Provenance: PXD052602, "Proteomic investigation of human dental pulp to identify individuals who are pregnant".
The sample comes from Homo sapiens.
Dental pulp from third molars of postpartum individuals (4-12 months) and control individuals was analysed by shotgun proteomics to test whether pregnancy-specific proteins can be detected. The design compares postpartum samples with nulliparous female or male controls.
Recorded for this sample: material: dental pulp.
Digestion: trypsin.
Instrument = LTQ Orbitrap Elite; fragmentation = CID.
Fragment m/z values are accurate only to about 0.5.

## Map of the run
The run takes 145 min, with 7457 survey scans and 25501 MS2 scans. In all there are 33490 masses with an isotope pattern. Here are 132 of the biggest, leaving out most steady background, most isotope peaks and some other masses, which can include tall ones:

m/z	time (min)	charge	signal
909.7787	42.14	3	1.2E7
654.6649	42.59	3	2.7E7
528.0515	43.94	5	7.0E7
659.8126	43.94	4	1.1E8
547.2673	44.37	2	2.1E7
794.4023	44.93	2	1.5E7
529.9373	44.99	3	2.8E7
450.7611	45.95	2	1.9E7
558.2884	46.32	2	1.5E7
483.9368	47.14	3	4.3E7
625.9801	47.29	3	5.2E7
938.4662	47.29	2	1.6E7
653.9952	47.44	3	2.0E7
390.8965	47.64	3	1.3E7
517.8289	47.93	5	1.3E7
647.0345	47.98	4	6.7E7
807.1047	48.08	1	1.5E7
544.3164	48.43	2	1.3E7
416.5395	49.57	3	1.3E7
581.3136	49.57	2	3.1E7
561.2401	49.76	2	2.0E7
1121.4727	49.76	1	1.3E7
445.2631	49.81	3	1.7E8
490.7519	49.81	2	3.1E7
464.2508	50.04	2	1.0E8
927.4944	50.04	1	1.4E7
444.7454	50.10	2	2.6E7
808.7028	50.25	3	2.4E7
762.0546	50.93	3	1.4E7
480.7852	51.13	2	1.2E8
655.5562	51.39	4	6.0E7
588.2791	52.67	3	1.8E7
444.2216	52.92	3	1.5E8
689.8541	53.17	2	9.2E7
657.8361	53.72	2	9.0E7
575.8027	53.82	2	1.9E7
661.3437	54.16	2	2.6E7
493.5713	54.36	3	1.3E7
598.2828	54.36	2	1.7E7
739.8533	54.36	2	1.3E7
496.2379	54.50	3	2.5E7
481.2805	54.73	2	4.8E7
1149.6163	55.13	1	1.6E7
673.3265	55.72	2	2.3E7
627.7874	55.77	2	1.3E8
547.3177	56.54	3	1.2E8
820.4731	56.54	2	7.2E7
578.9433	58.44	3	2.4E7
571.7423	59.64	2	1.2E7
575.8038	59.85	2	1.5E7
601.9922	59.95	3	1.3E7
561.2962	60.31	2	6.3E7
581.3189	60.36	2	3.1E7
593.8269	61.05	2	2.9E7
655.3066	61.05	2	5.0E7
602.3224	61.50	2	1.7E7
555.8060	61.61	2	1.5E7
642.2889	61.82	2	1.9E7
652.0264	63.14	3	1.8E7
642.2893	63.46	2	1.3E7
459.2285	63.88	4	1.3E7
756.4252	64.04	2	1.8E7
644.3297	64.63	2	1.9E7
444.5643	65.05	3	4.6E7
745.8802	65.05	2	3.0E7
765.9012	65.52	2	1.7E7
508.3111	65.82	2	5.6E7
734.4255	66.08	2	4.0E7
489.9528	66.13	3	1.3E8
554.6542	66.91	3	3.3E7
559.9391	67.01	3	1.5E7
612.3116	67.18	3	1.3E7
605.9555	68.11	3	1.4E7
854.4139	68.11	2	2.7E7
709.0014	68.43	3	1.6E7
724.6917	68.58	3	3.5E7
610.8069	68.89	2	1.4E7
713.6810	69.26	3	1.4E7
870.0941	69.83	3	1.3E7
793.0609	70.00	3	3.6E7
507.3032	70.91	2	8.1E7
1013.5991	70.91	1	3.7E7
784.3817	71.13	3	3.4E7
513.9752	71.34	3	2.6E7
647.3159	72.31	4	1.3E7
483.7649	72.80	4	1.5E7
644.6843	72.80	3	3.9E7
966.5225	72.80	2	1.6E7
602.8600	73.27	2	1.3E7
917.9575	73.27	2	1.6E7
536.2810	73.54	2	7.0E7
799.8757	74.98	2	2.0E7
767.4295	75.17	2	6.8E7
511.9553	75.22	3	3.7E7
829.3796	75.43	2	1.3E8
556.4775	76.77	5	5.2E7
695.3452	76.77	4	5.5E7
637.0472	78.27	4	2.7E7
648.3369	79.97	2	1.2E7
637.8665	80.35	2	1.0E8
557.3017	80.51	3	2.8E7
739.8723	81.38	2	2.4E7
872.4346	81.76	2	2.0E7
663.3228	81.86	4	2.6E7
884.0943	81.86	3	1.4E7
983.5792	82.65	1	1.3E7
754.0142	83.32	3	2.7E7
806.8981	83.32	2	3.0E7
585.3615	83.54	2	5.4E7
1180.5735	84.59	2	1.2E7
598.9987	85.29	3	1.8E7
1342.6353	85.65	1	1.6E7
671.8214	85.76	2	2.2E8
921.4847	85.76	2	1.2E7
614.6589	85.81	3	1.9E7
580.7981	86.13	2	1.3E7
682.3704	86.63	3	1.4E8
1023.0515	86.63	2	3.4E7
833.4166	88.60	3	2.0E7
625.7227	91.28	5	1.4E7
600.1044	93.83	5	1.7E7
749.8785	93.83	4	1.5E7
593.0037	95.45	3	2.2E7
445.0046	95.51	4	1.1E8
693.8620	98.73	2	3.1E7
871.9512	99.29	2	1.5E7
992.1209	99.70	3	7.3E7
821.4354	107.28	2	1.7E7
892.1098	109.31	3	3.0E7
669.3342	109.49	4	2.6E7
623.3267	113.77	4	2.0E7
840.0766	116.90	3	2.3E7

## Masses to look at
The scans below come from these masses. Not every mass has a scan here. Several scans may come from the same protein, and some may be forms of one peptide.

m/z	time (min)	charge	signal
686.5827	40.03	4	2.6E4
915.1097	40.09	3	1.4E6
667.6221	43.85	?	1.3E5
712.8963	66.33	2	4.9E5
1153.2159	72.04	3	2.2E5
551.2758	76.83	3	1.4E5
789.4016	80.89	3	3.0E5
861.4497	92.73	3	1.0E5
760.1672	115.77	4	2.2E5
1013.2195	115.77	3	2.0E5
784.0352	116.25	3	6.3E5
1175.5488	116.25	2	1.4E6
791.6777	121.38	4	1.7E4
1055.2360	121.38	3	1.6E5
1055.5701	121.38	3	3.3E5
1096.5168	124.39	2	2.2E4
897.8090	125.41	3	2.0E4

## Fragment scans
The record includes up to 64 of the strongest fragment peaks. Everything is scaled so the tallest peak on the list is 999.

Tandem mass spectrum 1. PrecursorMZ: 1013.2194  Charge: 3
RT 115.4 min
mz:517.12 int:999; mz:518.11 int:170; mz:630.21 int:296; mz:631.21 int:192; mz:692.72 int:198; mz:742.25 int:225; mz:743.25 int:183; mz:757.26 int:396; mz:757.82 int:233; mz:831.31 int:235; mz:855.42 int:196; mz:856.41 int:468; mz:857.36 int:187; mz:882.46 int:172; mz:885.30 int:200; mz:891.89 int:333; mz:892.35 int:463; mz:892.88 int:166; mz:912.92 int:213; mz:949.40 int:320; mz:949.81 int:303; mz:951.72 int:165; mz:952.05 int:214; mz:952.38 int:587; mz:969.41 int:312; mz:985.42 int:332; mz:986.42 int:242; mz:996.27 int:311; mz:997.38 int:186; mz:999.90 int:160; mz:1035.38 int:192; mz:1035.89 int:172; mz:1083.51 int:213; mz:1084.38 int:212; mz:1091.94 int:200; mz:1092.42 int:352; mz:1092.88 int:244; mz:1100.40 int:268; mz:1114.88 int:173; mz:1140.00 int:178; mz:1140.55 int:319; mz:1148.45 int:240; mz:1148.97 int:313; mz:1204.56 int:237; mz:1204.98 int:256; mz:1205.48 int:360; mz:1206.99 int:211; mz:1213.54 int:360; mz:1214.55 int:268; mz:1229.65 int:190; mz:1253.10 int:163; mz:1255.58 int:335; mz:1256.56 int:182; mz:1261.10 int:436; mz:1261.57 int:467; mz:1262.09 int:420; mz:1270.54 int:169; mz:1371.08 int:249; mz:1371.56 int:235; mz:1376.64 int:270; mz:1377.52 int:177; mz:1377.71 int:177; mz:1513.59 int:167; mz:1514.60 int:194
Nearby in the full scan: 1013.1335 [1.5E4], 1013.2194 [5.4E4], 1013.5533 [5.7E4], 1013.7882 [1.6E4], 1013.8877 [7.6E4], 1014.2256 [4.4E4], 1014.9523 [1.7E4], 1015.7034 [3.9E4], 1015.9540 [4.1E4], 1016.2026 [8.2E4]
Peptide call: AIISNKDILATN[Deamidated]GVIHYIDELLIPDSAK
Certainty: 98%
Marked peaks:
y5 517.12
y6 +I 630.21
y8 +LL 856.41
y9 +E 985.42
y10 +D 1100.40
y11 +I 1213.54
y12 +Y 1376.64
y13 +H 1513.59
y13^2+ 757.26
y16^2+ +GVI 892.35
y17^2+ +N[Deamidated] 949.40
y18^2+ +T 999.90
y19^2+ +A 1035.38
y20^2+ +L 1092.42
y21^2+ +I 1148.97
y23^2+ +KD 1270.54
y24^3+ +N 885.30
y25^2+ +S 1371.08
y26^3+ +I 952.05
b7 742.25
b8 +I 855.42
b11 +LAT 1140.55
b12 +N[Deamidated] 1255.58
b16^2+ 831.31
b17^2+ +Y 912.92
b18^2+ +I 969.41
b22^2+ 1204.56
b23^2+ +I 1261.57
y5 M+1 518.11
y8 M+1 857.36
y9 M+1 986.42
y11 M+1 1214.55
b12 M+1 1256.56
y12 M+1 1377.52
y13 M+1 1514.60

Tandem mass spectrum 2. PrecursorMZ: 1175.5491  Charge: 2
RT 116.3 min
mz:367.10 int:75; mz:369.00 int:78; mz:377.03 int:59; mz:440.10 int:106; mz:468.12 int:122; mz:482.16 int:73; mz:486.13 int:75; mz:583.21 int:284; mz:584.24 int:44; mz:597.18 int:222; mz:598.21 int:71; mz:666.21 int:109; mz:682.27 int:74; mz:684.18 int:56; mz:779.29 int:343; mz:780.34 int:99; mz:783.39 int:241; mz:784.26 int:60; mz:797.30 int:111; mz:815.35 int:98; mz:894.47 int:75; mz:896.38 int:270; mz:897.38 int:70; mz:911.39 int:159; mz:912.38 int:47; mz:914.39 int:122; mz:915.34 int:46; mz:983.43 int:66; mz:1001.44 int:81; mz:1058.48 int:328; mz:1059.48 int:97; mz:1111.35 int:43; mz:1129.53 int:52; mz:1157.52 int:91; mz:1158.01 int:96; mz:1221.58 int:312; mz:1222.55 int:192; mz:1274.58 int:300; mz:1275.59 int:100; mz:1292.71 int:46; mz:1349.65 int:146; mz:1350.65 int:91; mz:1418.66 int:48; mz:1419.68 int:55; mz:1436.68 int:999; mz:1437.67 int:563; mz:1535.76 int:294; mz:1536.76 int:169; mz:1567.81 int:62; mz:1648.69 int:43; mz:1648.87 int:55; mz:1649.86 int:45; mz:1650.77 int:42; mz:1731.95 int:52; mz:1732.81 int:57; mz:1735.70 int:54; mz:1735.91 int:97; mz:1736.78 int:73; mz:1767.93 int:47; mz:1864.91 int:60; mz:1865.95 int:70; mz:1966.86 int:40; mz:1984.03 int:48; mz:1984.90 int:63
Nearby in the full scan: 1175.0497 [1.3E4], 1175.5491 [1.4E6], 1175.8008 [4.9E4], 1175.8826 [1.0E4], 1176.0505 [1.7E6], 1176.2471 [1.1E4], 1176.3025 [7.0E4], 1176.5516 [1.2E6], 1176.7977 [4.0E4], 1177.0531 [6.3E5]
Peptide call: EPC[Carbamidomethyl]VESLVSQYFQTVTDYGK
Certainty: 99%
Marked peaks:
y3 +YGK 367.10
y4 +D 482.16
y5 +T 583.21
y6 +V 682.27
y7 +T 783.39
y8 +Q 911.39
y9 +F 1058.48
y10 +Y 1221.58
y11 +Q 1349.65
y12 +S 1436.68
y13 +V 1535.76
y14 +L 1648.87
y15 +S 1735.91
y16 +E 1864.91
b4 486.13
b7 +ESL 815.35
b8 +V 914.39
b9 +S 1001.44
b10 +Q 1129.53
b11 +Y 1292.71
b13 +FQ 1567.81
b15 +TV 1767.93
b17 +TD 1984.03
y8-17 894.47
y12-18 1418.66
y12-17 1419.68
b3-18 369.00
b4-18 468.12
b5-18 597.18
b6-18 684.18
b7-18 797.30
b8-18 896.38
b9-18 983.43
b11-18 1274.58
b17-17 1966.86
y5 M+1 584.24
y7 M+1 784.26
y8 M+1 912.38
b8 M+1 915.34
y9 M+1 1059.48
y10 M+1 1222.55
y11 M+1 1350.65
y12 M+1 1437.67
y13 M+1 1536.76
y14 M+1 1649.86
y15 M+1 1736.78
y16 M+1 1865.95
b17 M+1 1984.90

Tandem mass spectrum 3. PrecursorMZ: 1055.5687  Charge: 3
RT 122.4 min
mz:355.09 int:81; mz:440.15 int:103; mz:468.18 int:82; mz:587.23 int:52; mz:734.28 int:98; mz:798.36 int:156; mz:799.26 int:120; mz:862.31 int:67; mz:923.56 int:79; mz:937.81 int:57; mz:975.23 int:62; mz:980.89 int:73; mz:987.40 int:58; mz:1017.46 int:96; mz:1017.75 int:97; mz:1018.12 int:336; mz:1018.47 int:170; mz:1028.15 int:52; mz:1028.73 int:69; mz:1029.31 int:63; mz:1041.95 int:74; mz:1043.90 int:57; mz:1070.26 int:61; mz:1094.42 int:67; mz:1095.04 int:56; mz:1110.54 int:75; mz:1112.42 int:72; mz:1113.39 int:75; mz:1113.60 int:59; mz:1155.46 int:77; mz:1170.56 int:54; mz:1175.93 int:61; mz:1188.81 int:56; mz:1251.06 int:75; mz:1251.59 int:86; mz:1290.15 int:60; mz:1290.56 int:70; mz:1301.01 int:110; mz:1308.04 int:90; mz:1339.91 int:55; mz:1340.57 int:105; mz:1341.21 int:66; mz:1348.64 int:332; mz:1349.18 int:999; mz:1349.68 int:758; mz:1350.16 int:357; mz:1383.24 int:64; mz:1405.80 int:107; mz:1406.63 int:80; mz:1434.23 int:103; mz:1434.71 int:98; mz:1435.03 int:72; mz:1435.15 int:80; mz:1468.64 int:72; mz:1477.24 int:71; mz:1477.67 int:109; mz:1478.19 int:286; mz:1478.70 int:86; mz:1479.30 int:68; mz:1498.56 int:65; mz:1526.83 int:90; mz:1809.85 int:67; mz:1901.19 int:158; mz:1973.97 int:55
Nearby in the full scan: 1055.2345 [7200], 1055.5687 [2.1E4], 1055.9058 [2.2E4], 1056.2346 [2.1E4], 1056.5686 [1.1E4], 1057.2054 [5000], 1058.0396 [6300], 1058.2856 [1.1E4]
Peptide call: LPSGLPVSLLTLYLDNNKISN[Deamidated]IPDEYFK
Certainty: 55%
Other candidates: LPSGLPVSLLTLYLDNN[Deamidated]KISNIPDEYFK, probability 20%; LPSGLPVSLLTLYLDN[Deamidated]NKISNIPDEYFK, probability 20%
The site of the modification is ambiguous.
Marked peaks, assuming the first:
y6 798.36
y9 +SN[Deamidated]I 1113.39
y12 +NKI 1468.64
y16 1973.97
y16^2+ 987.40
y17^2+ +L 1043.90
y18^2+ +T 1094.42
y21^2+ +SLL 1251.59
y22^2+ +V 1301.01
y23^2+ +P 1349.18
y24^2+ +L 1405.80
y24^3+ 937.81
y25^2+ +G 1434.23
y26^2+ +S 1478.19
b4 355.09
b5 +L 468.18
b20^2+ 1070.26
b24^2+ 1290.56
b19-18^2+ 1017.75
y3-17 or a5 440.15
y23-18^2+ or y23-17^2+ 1340.57

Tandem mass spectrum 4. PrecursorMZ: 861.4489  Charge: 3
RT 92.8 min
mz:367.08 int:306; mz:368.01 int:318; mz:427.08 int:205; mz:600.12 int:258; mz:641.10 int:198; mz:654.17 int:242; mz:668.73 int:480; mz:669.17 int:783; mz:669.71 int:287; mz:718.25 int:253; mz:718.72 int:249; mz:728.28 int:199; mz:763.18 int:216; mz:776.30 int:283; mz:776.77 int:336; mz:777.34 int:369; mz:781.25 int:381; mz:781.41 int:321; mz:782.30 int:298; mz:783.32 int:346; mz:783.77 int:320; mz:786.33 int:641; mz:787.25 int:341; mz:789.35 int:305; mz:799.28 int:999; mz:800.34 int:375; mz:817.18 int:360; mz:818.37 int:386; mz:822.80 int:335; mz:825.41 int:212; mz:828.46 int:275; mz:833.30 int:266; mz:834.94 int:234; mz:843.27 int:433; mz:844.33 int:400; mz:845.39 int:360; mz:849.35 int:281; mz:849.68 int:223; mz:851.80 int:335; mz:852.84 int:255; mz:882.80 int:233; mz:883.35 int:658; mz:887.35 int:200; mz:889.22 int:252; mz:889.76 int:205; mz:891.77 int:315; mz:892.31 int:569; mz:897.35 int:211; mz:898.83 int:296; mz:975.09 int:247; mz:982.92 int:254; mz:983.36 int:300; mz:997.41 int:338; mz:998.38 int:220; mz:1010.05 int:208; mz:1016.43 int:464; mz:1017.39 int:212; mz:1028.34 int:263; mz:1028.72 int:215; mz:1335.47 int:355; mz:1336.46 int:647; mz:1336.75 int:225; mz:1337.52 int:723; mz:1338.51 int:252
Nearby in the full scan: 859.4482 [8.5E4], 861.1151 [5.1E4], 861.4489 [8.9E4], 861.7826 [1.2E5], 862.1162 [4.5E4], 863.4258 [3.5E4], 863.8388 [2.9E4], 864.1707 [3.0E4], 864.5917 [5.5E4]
Peptide call: EC[Carbamidomethyl]ALLLAC[Carbamidomethyl]AFPAAGSGPPRGLAGLGR
Certainty: 45%
Marked peaks:
y8 799.28
y15 1336.75
y15^2+ 669.17
b18^2+ 892.31
y8-18 781.41
b16-18^2+ 786.33
b17-18^2+ 834.94
y8 M+1 800.34

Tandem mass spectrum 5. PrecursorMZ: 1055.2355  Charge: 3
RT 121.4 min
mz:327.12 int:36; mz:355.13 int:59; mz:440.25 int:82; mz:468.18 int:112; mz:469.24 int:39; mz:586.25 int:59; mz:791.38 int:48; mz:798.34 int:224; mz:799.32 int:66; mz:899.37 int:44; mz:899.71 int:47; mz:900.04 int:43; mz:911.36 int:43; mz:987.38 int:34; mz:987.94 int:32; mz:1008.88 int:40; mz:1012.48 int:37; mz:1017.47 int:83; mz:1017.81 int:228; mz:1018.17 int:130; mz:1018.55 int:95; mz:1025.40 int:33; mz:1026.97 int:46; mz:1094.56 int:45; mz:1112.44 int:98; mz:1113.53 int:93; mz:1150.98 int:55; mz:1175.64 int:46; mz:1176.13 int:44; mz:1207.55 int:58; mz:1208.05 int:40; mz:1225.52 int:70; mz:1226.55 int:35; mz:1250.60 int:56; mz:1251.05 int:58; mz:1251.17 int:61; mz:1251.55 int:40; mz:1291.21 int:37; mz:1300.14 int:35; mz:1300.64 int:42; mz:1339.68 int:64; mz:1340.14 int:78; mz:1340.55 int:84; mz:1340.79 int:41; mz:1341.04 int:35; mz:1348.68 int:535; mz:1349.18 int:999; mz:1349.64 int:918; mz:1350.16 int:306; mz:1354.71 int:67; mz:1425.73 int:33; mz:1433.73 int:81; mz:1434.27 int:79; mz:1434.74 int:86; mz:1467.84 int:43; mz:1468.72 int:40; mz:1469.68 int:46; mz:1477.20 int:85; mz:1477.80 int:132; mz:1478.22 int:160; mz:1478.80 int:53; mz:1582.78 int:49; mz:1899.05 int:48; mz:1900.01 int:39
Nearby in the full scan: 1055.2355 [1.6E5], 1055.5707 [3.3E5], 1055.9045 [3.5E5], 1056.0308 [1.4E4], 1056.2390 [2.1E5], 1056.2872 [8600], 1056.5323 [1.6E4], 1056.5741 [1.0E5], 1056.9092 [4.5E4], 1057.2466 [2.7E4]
Peptide call: LPSGLPVSLLTLYLDNNKISNIPDEYFK
Certainty: 99%
Marked peaks:
y4 586.25
y6 +PD 798.34
y7 +I 911.36
y8 +N 1025.40
y9 +S 1112.44
y10 +I 1225.52
y13^2+ +NNK 791.38
y16^2+ +YLD 987.38
y19^2+ +LTL 1150.98
y21^2+ +SL 1251.05
y22^2+ +V 1300.64
y23^2+ +P 1349.18
y25^2+ +GL 1433.73
y26^2+ +S 1477.20
b4 355.13
b5 +L 468.18
b13 1354.71
b14 +L 1467.84
b15 +D 1582.78
y22-18^2+ 1291.21
y23-18^2+ 1339.68
b19-17^2+ 1018.55
a4 327.12
a5 or y3-17 440.25
b19-18^2+ or y27^3+ 1017.47
b5 M+1 469.24
y6 M+1 799.32
y10 M+1 1226.55
b14 M+1 1468.72

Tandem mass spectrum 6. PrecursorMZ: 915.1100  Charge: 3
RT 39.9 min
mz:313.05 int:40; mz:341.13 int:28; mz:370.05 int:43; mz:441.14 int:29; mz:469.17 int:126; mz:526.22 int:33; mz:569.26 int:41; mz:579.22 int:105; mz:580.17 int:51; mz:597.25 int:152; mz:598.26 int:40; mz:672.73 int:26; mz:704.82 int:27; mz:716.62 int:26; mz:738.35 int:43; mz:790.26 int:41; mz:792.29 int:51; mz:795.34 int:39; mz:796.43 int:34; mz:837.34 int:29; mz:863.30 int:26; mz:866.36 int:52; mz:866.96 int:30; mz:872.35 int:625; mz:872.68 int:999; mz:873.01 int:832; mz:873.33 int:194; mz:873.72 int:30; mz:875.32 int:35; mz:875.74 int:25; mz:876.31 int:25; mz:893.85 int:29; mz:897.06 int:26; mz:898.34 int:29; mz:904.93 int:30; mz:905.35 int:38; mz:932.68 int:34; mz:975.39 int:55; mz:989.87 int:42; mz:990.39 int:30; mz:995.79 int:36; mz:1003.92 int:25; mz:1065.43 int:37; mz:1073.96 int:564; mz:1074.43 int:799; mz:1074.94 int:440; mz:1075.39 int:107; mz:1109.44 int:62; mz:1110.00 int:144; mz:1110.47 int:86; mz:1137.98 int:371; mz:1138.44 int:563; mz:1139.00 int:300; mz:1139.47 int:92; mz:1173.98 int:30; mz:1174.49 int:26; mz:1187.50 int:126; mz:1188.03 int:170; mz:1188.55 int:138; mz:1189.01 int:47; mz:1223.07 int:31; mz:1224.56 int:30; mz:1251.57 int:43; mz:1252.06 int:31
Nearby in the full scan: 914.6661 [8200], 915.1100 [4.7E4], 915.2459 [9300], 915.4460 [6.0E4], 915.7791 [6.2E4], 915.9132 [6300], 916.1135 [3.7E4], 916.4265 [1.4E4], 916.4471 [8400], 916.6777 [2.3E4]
Peptide call: ELQVQKTAEPAQPSSASGSGNSDDAIR
Certainty: 90%
Marked peaks:
y7 790.26
y22^2+ 1073.96
y23^2+ +Q 1137.98
y24^2+ +V 1187.50
y26^3+ +LQ 872.35

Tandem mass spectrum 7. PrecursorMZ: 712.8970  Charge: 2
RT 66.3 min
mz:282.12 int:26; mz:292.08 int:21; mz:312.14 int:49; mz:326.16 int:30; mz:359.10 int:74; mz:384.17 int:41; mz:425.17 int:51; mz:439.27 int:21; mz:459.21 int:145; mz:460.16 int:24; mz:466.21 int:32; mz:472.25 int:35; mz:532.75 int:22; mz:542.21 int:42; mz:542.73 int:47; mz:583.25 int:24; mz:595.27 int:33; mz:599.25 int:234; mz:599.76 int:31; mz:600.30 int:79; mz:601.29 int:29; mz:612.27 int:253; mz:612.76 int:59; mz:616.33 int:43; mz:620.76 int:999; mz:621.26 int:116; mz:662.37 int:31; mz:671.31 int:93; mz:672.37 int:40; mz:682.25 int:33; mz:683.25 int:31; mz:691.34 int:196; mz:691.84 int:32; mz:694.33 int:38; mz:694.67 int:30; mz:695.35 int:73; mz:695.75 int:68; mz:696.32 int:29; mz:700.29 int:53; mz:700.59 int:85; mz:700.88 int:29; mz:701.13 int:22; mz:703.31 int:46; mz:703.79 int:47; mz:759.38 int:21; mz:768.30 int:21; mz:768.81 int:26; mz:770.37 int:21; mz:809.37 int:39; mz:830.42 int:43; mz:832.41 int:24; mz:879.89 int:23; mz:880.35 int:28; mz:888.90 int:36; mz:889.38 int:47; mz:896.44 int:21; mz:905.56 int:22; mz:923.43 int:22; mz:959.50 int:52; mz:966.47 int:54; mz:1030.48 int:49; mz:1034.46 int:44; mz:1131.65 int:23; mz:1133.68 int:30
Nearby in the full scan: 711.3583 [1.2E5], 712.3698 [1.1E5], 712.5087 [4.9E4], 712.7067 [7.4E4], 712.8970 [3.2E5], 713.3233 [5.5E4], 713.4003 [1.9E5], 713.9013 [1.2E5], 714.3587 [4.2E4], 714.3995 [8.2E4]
Peptide call: LAPLAEDVR[Deamidated]GNLR
Certainty: 90%
Marked peaks:
y4 459.21
y5 +R[Deamidated] 616.33
y7 +DV 830.42
y8 +E 959.50
y9 +A 1030.48
y11^2+ +PL 620.76
b3 +LAP 282.12
b5 +LA 466.21
b6 +E 595.27
b8 +DV 809.37
b9 +R[Deamidated] 966.47
y3-18 384.17
y5-17 599.25
y11-18^2+ or y11-17^2+ 612.27
y4 M+1 460.16

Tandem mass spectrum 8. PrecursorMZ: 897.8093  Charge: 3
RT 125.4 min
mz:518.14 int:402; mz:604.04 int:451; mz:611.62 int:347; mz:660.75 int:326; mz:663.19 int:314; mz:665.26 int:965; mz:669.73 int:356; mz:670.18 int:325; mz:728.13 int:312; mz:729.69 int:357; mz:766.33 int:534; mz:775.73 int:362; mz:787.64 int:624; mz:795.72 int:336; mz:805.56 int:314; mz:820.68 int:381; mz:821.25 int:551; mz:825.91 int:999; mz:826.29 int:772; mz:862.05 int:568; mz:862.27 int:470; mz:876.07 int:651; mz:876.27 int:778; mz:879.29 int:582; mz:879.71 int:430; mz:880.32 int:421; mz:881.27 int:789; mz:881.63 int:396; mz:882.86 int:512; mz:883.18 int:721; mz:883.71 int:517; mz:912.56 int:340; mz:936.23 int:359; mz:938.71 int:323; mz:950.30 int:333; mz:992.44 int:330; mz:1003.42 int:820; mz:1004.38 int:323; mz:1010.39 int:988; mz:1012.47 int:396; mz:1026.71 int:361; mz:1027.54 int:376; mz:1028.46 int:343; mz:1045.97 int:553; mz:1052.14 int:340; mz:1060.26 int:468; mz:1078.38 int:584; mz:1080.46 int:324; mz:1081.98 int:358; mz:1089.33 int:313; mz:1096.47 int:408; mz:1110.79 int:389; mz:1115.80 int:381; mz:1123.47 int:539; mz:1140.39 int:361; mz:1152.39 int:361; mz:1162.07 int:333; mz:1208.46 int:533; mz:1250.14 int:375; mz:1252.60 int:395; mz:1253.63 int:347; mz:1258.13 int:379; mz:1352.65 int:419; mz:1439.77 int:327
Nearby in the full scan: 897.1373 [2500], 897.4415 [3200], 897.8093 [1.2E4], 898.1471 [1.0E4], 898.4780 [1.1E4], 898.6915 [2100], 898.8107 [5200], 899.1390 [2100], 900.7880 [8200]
Peptide call: VISTITNNIQQ[Deamidated]IIEIEDTFETLR
Certainty: 30%
Other candidates: VISTITNNIQ[Deamidated]QIIEIEDTFETLR, probability 20%; VISTITN[Deamidated]NIQQIIEIEDTFETLR, probability 20%; VISTITNN[Deamidated]IQQIIEIEDTFETLR, probability 15%
The site of the modification is ambiguous.
Marked peaks, assuming the first:
y4 518.14
y5 +F 665.26
y6 +T 766.33
y7 +D 881.27
y8 +E 1010.39
y9 +I 1123.47
y10 +E 1252.60
b13 1439.77
y10 M+1 1253.63

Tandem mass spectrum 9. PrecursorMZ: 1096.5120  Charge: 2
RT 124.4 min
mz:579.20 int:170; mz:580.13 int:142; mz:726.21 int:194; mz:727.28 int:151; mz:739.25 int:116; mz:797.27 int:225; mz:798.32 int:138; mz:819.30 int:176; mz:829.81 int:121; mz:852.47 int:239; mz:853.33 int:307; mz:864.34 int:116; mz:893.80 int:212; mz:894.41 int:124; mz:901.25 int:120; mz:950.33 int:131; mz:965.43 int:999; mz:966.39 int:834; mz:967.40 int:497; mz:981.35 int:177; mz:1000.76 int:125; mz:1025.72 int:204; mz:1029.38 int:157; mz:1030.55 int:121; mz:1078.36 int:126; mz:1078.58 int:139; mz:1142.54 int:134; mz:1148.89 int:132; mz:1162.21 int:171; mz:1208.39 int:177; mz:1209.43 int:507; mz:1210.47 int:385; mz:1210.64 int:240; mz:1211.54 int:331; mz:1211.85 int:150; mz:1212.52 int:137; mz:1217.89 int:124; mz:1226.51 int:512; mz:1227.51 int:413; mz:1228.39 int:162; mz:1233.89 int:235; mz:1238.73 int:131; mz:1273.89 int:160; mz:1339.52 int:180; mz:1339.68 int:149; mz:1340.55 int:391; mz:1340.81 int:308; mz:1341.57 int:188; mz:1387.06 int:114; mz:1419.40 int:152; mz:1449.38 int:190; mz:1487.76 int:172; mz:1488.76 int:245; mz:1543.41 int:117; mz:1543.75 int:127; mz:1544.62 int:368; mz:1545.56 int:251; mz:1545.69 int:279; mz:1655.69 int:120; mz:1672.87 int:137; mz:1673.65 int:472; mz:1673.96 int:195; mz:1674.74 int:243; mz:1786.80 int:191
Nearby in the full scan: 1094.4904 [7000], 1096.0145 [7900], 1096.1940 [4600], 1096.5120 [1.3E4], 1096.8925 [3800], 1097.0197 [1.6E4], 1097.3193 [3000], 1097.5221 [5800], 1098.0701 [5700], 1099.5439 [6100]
Peptide call: EYIIEGFEN[Deamidated]MPAAFMGMLK
Certainty: 80%
Marked peaks:
y5 579.20
y6 +F 726.21
y7 +A 797.27
y9 +PA 965.43
y11 +N[Deamidated]M 1211.54
y12 +E 1340.55
y13 +F 1487.76
y14 +G 1544.62
y15 +E 1673.65
y16 +I 1786.80
y16^2+ 893.80
y17^2+ +I 950.33
b7 852.47
b8 +E 981.35
y15-18 1655.69
b9-18 1078.36
b10-18 1209.43
y7 M+1 798.32
b10-18 M+1 1210.47
y14 M+1 1545.56

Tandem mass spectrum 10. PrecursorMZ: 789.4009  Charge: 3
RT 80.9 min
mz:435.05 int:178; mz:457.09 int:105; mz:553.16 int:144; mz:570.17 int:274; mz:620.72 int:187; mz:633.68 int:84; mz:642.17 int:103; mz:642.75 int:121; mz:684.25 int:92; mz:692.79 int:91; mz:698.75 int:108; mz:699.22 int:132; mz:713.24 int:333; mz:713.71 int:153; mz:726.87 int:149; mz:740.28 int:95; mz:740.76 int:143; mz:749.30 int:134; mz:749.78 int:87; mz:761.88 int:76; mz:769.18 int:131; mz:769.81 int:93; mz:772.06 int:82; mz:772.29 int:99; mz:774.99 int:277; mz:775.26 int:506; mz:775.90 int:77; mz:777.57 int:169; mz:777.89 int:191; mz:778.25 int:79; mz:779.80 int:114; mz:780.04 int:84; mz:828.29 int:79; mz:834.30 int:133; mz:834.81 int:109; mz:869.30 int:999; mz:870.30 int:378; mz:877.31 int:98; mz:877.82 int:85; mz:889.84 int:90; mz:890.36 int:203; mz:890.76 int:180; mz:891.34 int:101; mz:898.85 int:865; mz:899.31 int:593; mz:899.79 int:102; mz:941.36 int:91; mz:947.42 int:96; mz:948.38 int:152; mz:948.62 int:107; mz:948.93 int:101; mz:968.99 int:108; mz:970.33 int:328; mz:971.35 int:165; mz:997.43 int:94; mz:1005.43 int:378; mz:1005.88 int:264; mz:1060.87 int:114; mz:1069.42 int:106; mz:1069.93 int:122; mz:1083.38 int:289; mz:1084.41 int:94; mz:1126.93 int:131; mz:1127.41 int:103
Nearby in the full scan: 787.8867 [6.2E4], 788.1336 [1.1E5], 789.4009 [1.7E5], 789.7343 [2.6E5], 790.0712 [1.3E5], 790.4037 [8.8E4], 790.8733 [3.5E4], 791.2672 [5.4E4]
Peptide call: IDQNVEELKGR[Deamidated]LTPYADEFK
Certainty: 85%
Marked peaks:
y6 772.29
y7 +P 869.30
y8 +T 970.33
y9 +L 1083.38
y10^2+ +R[Deamidated] 620.72
y12^2+ +KG 713.24
y13^2+ +L 769.81
y14^2+ +E 834.30
y15^2+ +E 898.85
y16^2+ +V 948.38
y17^2+ +N 1005.43
y19^2+ +DQ 1126.93
b5 570.17
b6 +E 699.22
b7 +E 828.29
b8 +L 941.36
b11^2+ +KGR[Deamidated] 642.17
b12^2+ +L 698.75
b13^2+ +T 749.30
b5-17 553.16
b9 or y18^2+ 1069.42
y7 M+1 870.30
y8 M+1 971.35
y9 M+1 1084.41

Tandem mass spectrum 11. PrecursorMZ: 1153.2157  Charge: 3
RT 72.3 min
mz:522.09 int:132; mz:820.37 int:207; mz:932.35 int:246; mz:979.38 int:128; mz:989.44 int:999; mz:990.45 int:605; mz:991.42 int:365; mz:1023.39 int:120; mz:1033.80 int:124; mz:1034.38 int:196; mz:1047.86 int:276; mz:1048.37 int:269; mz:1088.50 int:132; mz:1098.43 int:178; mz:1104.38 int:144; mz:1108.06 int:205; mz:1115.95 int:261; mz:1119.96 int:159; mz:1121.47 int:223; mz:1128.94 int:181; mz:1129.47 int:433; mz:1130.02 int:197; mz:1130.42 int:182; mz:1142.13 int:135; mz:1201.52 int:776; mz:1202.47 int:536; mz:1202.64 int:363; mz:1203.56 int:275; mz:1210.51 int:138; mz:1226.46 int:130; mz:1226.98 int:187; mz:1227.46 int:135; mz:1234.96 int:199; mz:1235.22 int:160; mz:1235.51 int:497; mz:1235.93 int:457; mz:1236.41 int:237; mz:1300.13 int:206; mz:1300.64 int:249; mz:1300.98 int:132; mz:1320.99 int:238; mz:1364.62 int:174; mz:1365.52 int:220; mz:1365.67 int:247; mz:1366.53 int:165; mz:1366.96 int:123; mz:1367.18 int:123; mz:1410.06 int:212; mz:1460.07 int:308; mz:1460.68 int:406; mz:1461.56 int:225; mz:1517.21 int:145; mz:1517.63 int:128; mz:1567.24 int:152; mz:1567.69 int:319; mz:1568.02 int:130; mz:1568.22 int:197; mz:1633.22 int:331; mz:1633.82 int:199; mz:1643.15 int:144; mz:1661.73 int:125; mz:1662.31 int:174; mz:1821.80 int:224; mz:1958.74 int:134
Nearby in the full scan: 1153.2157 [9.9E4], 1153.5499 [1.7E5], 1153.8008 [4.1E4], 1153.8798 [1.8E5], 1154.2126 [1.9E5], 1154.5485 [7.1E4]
Peptide call: HGMTLTSMYQNSNIQIHHYPN[Deamidated]GIVTVNC[Carbamidomethyl]AR
Certainty: 50%
Marked peaks:
y8 932.35
y9 +G 989.44
y10 +N[Deamidated] 1104.38
y11 +P 1201.52
y12 +Y 1364.62
y22^2+ 1300.13
y23^2+ +M 1365.67
y25^2+ +TS 1460.07
y27^2+ +TL 1567.24
b17^2+ 979.38
b18^2+ +H 1047.86
b19^2+ +Y 1129.47
b21^2+ +PN[Deamidated] 1235.51
b5-18 522.09
b19-18^2+ 1119.96
b26-18^2+ 1460.68
b27-18^2+ 1517.63
b29-18^2+ 1633.22
y19-18^2+ or y28^3+ 1088.50
y9 M+1 990.45
y11 M+1 1202.47

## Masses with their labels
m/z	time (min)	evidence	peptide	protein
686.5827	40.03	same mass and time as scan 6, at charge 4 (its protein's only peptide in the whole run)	ELQVQKTAEPAQPSSASGSGNSDDAIR	CUX1 (rests on one peptide)
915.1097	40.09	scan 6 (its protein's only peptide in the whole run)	ELQVQKTAEPAQPSSASGSGNSDDAIR	CUX1 (rests on one peptide)
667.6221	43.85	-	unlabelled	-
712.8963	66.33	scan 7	LAPLAEDVR[Deamidated]GNLR	APOA4
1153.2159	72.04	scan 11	HGMTLTSMYQNSNIQIHHYPN[Deamidated]GIVTVNC[Carbamidomethyl]AR (uncertain)	TGFBI, if the peptide is right
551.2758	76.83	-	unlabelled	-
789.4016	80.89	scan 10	IDQNVEELKGR[Deamidated]LTPYADEFK	APOA4
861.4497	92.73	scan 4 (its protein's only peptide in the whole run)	EC[Carbamidomethyl]ALLLAC[Carbamidomethyl]AFPAAGSGPPRGLAGLGR (only a guess)	ADAMTS18, if the peptide is right (rests on one peptide)
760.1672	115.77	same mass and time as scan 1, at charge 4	AIISNKDILATN[Deamidated]GVIHYIDELLIPDSAK	TGFBI
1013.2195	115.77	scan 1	AIISNKDILATN[Deamidated]GVIHYIDELLIPDSAK	TGFBI
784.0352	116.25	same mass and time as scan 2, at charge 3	EPC[Carbamidomethyl]VESLVSQYFQTVTDYGK	APOA2
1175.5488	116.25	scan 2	EPC[Carbamidomethyl]VESLVSQYFQTVTDYGK	APOA2
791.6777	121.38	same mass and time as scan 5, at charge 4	LPSGLPVSLLTLYLDNNKISNIPDEYFK	LUM
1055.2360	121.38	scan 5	LPSGLPVSLLTLYLDNNKISNIPDEYFK	LUM
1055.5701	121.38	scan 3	LPSGLPVSLLTLYLDNNKISN[Deamidated]IPDEYFK (site uncertain)	LUM
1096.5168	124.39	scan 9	EYIIEGFEN[Deamidated]MPAAFMGMLK (uncertain)	PTGR1, if the peptide is right
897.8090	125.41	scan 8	VISTITNNIQQ[Deamidated]IIEIEDTFETLR (site uncertain)	TGFBI

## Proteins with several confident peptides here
- Scans 1 and 8: 2 peptides of Transforming growth factor-beta-induced protein ig-h3 (TGFBI, Q15582). These scans cover residues 235-257 and 350-377 of its 683 residues. Scan 11 may belong here too.
- Scans 7 and 10: 2 peptides of Apolipoprotein A-IV (APOA4, P06727). These scans cover residues 190-209 and 267-279 of its 396 residues.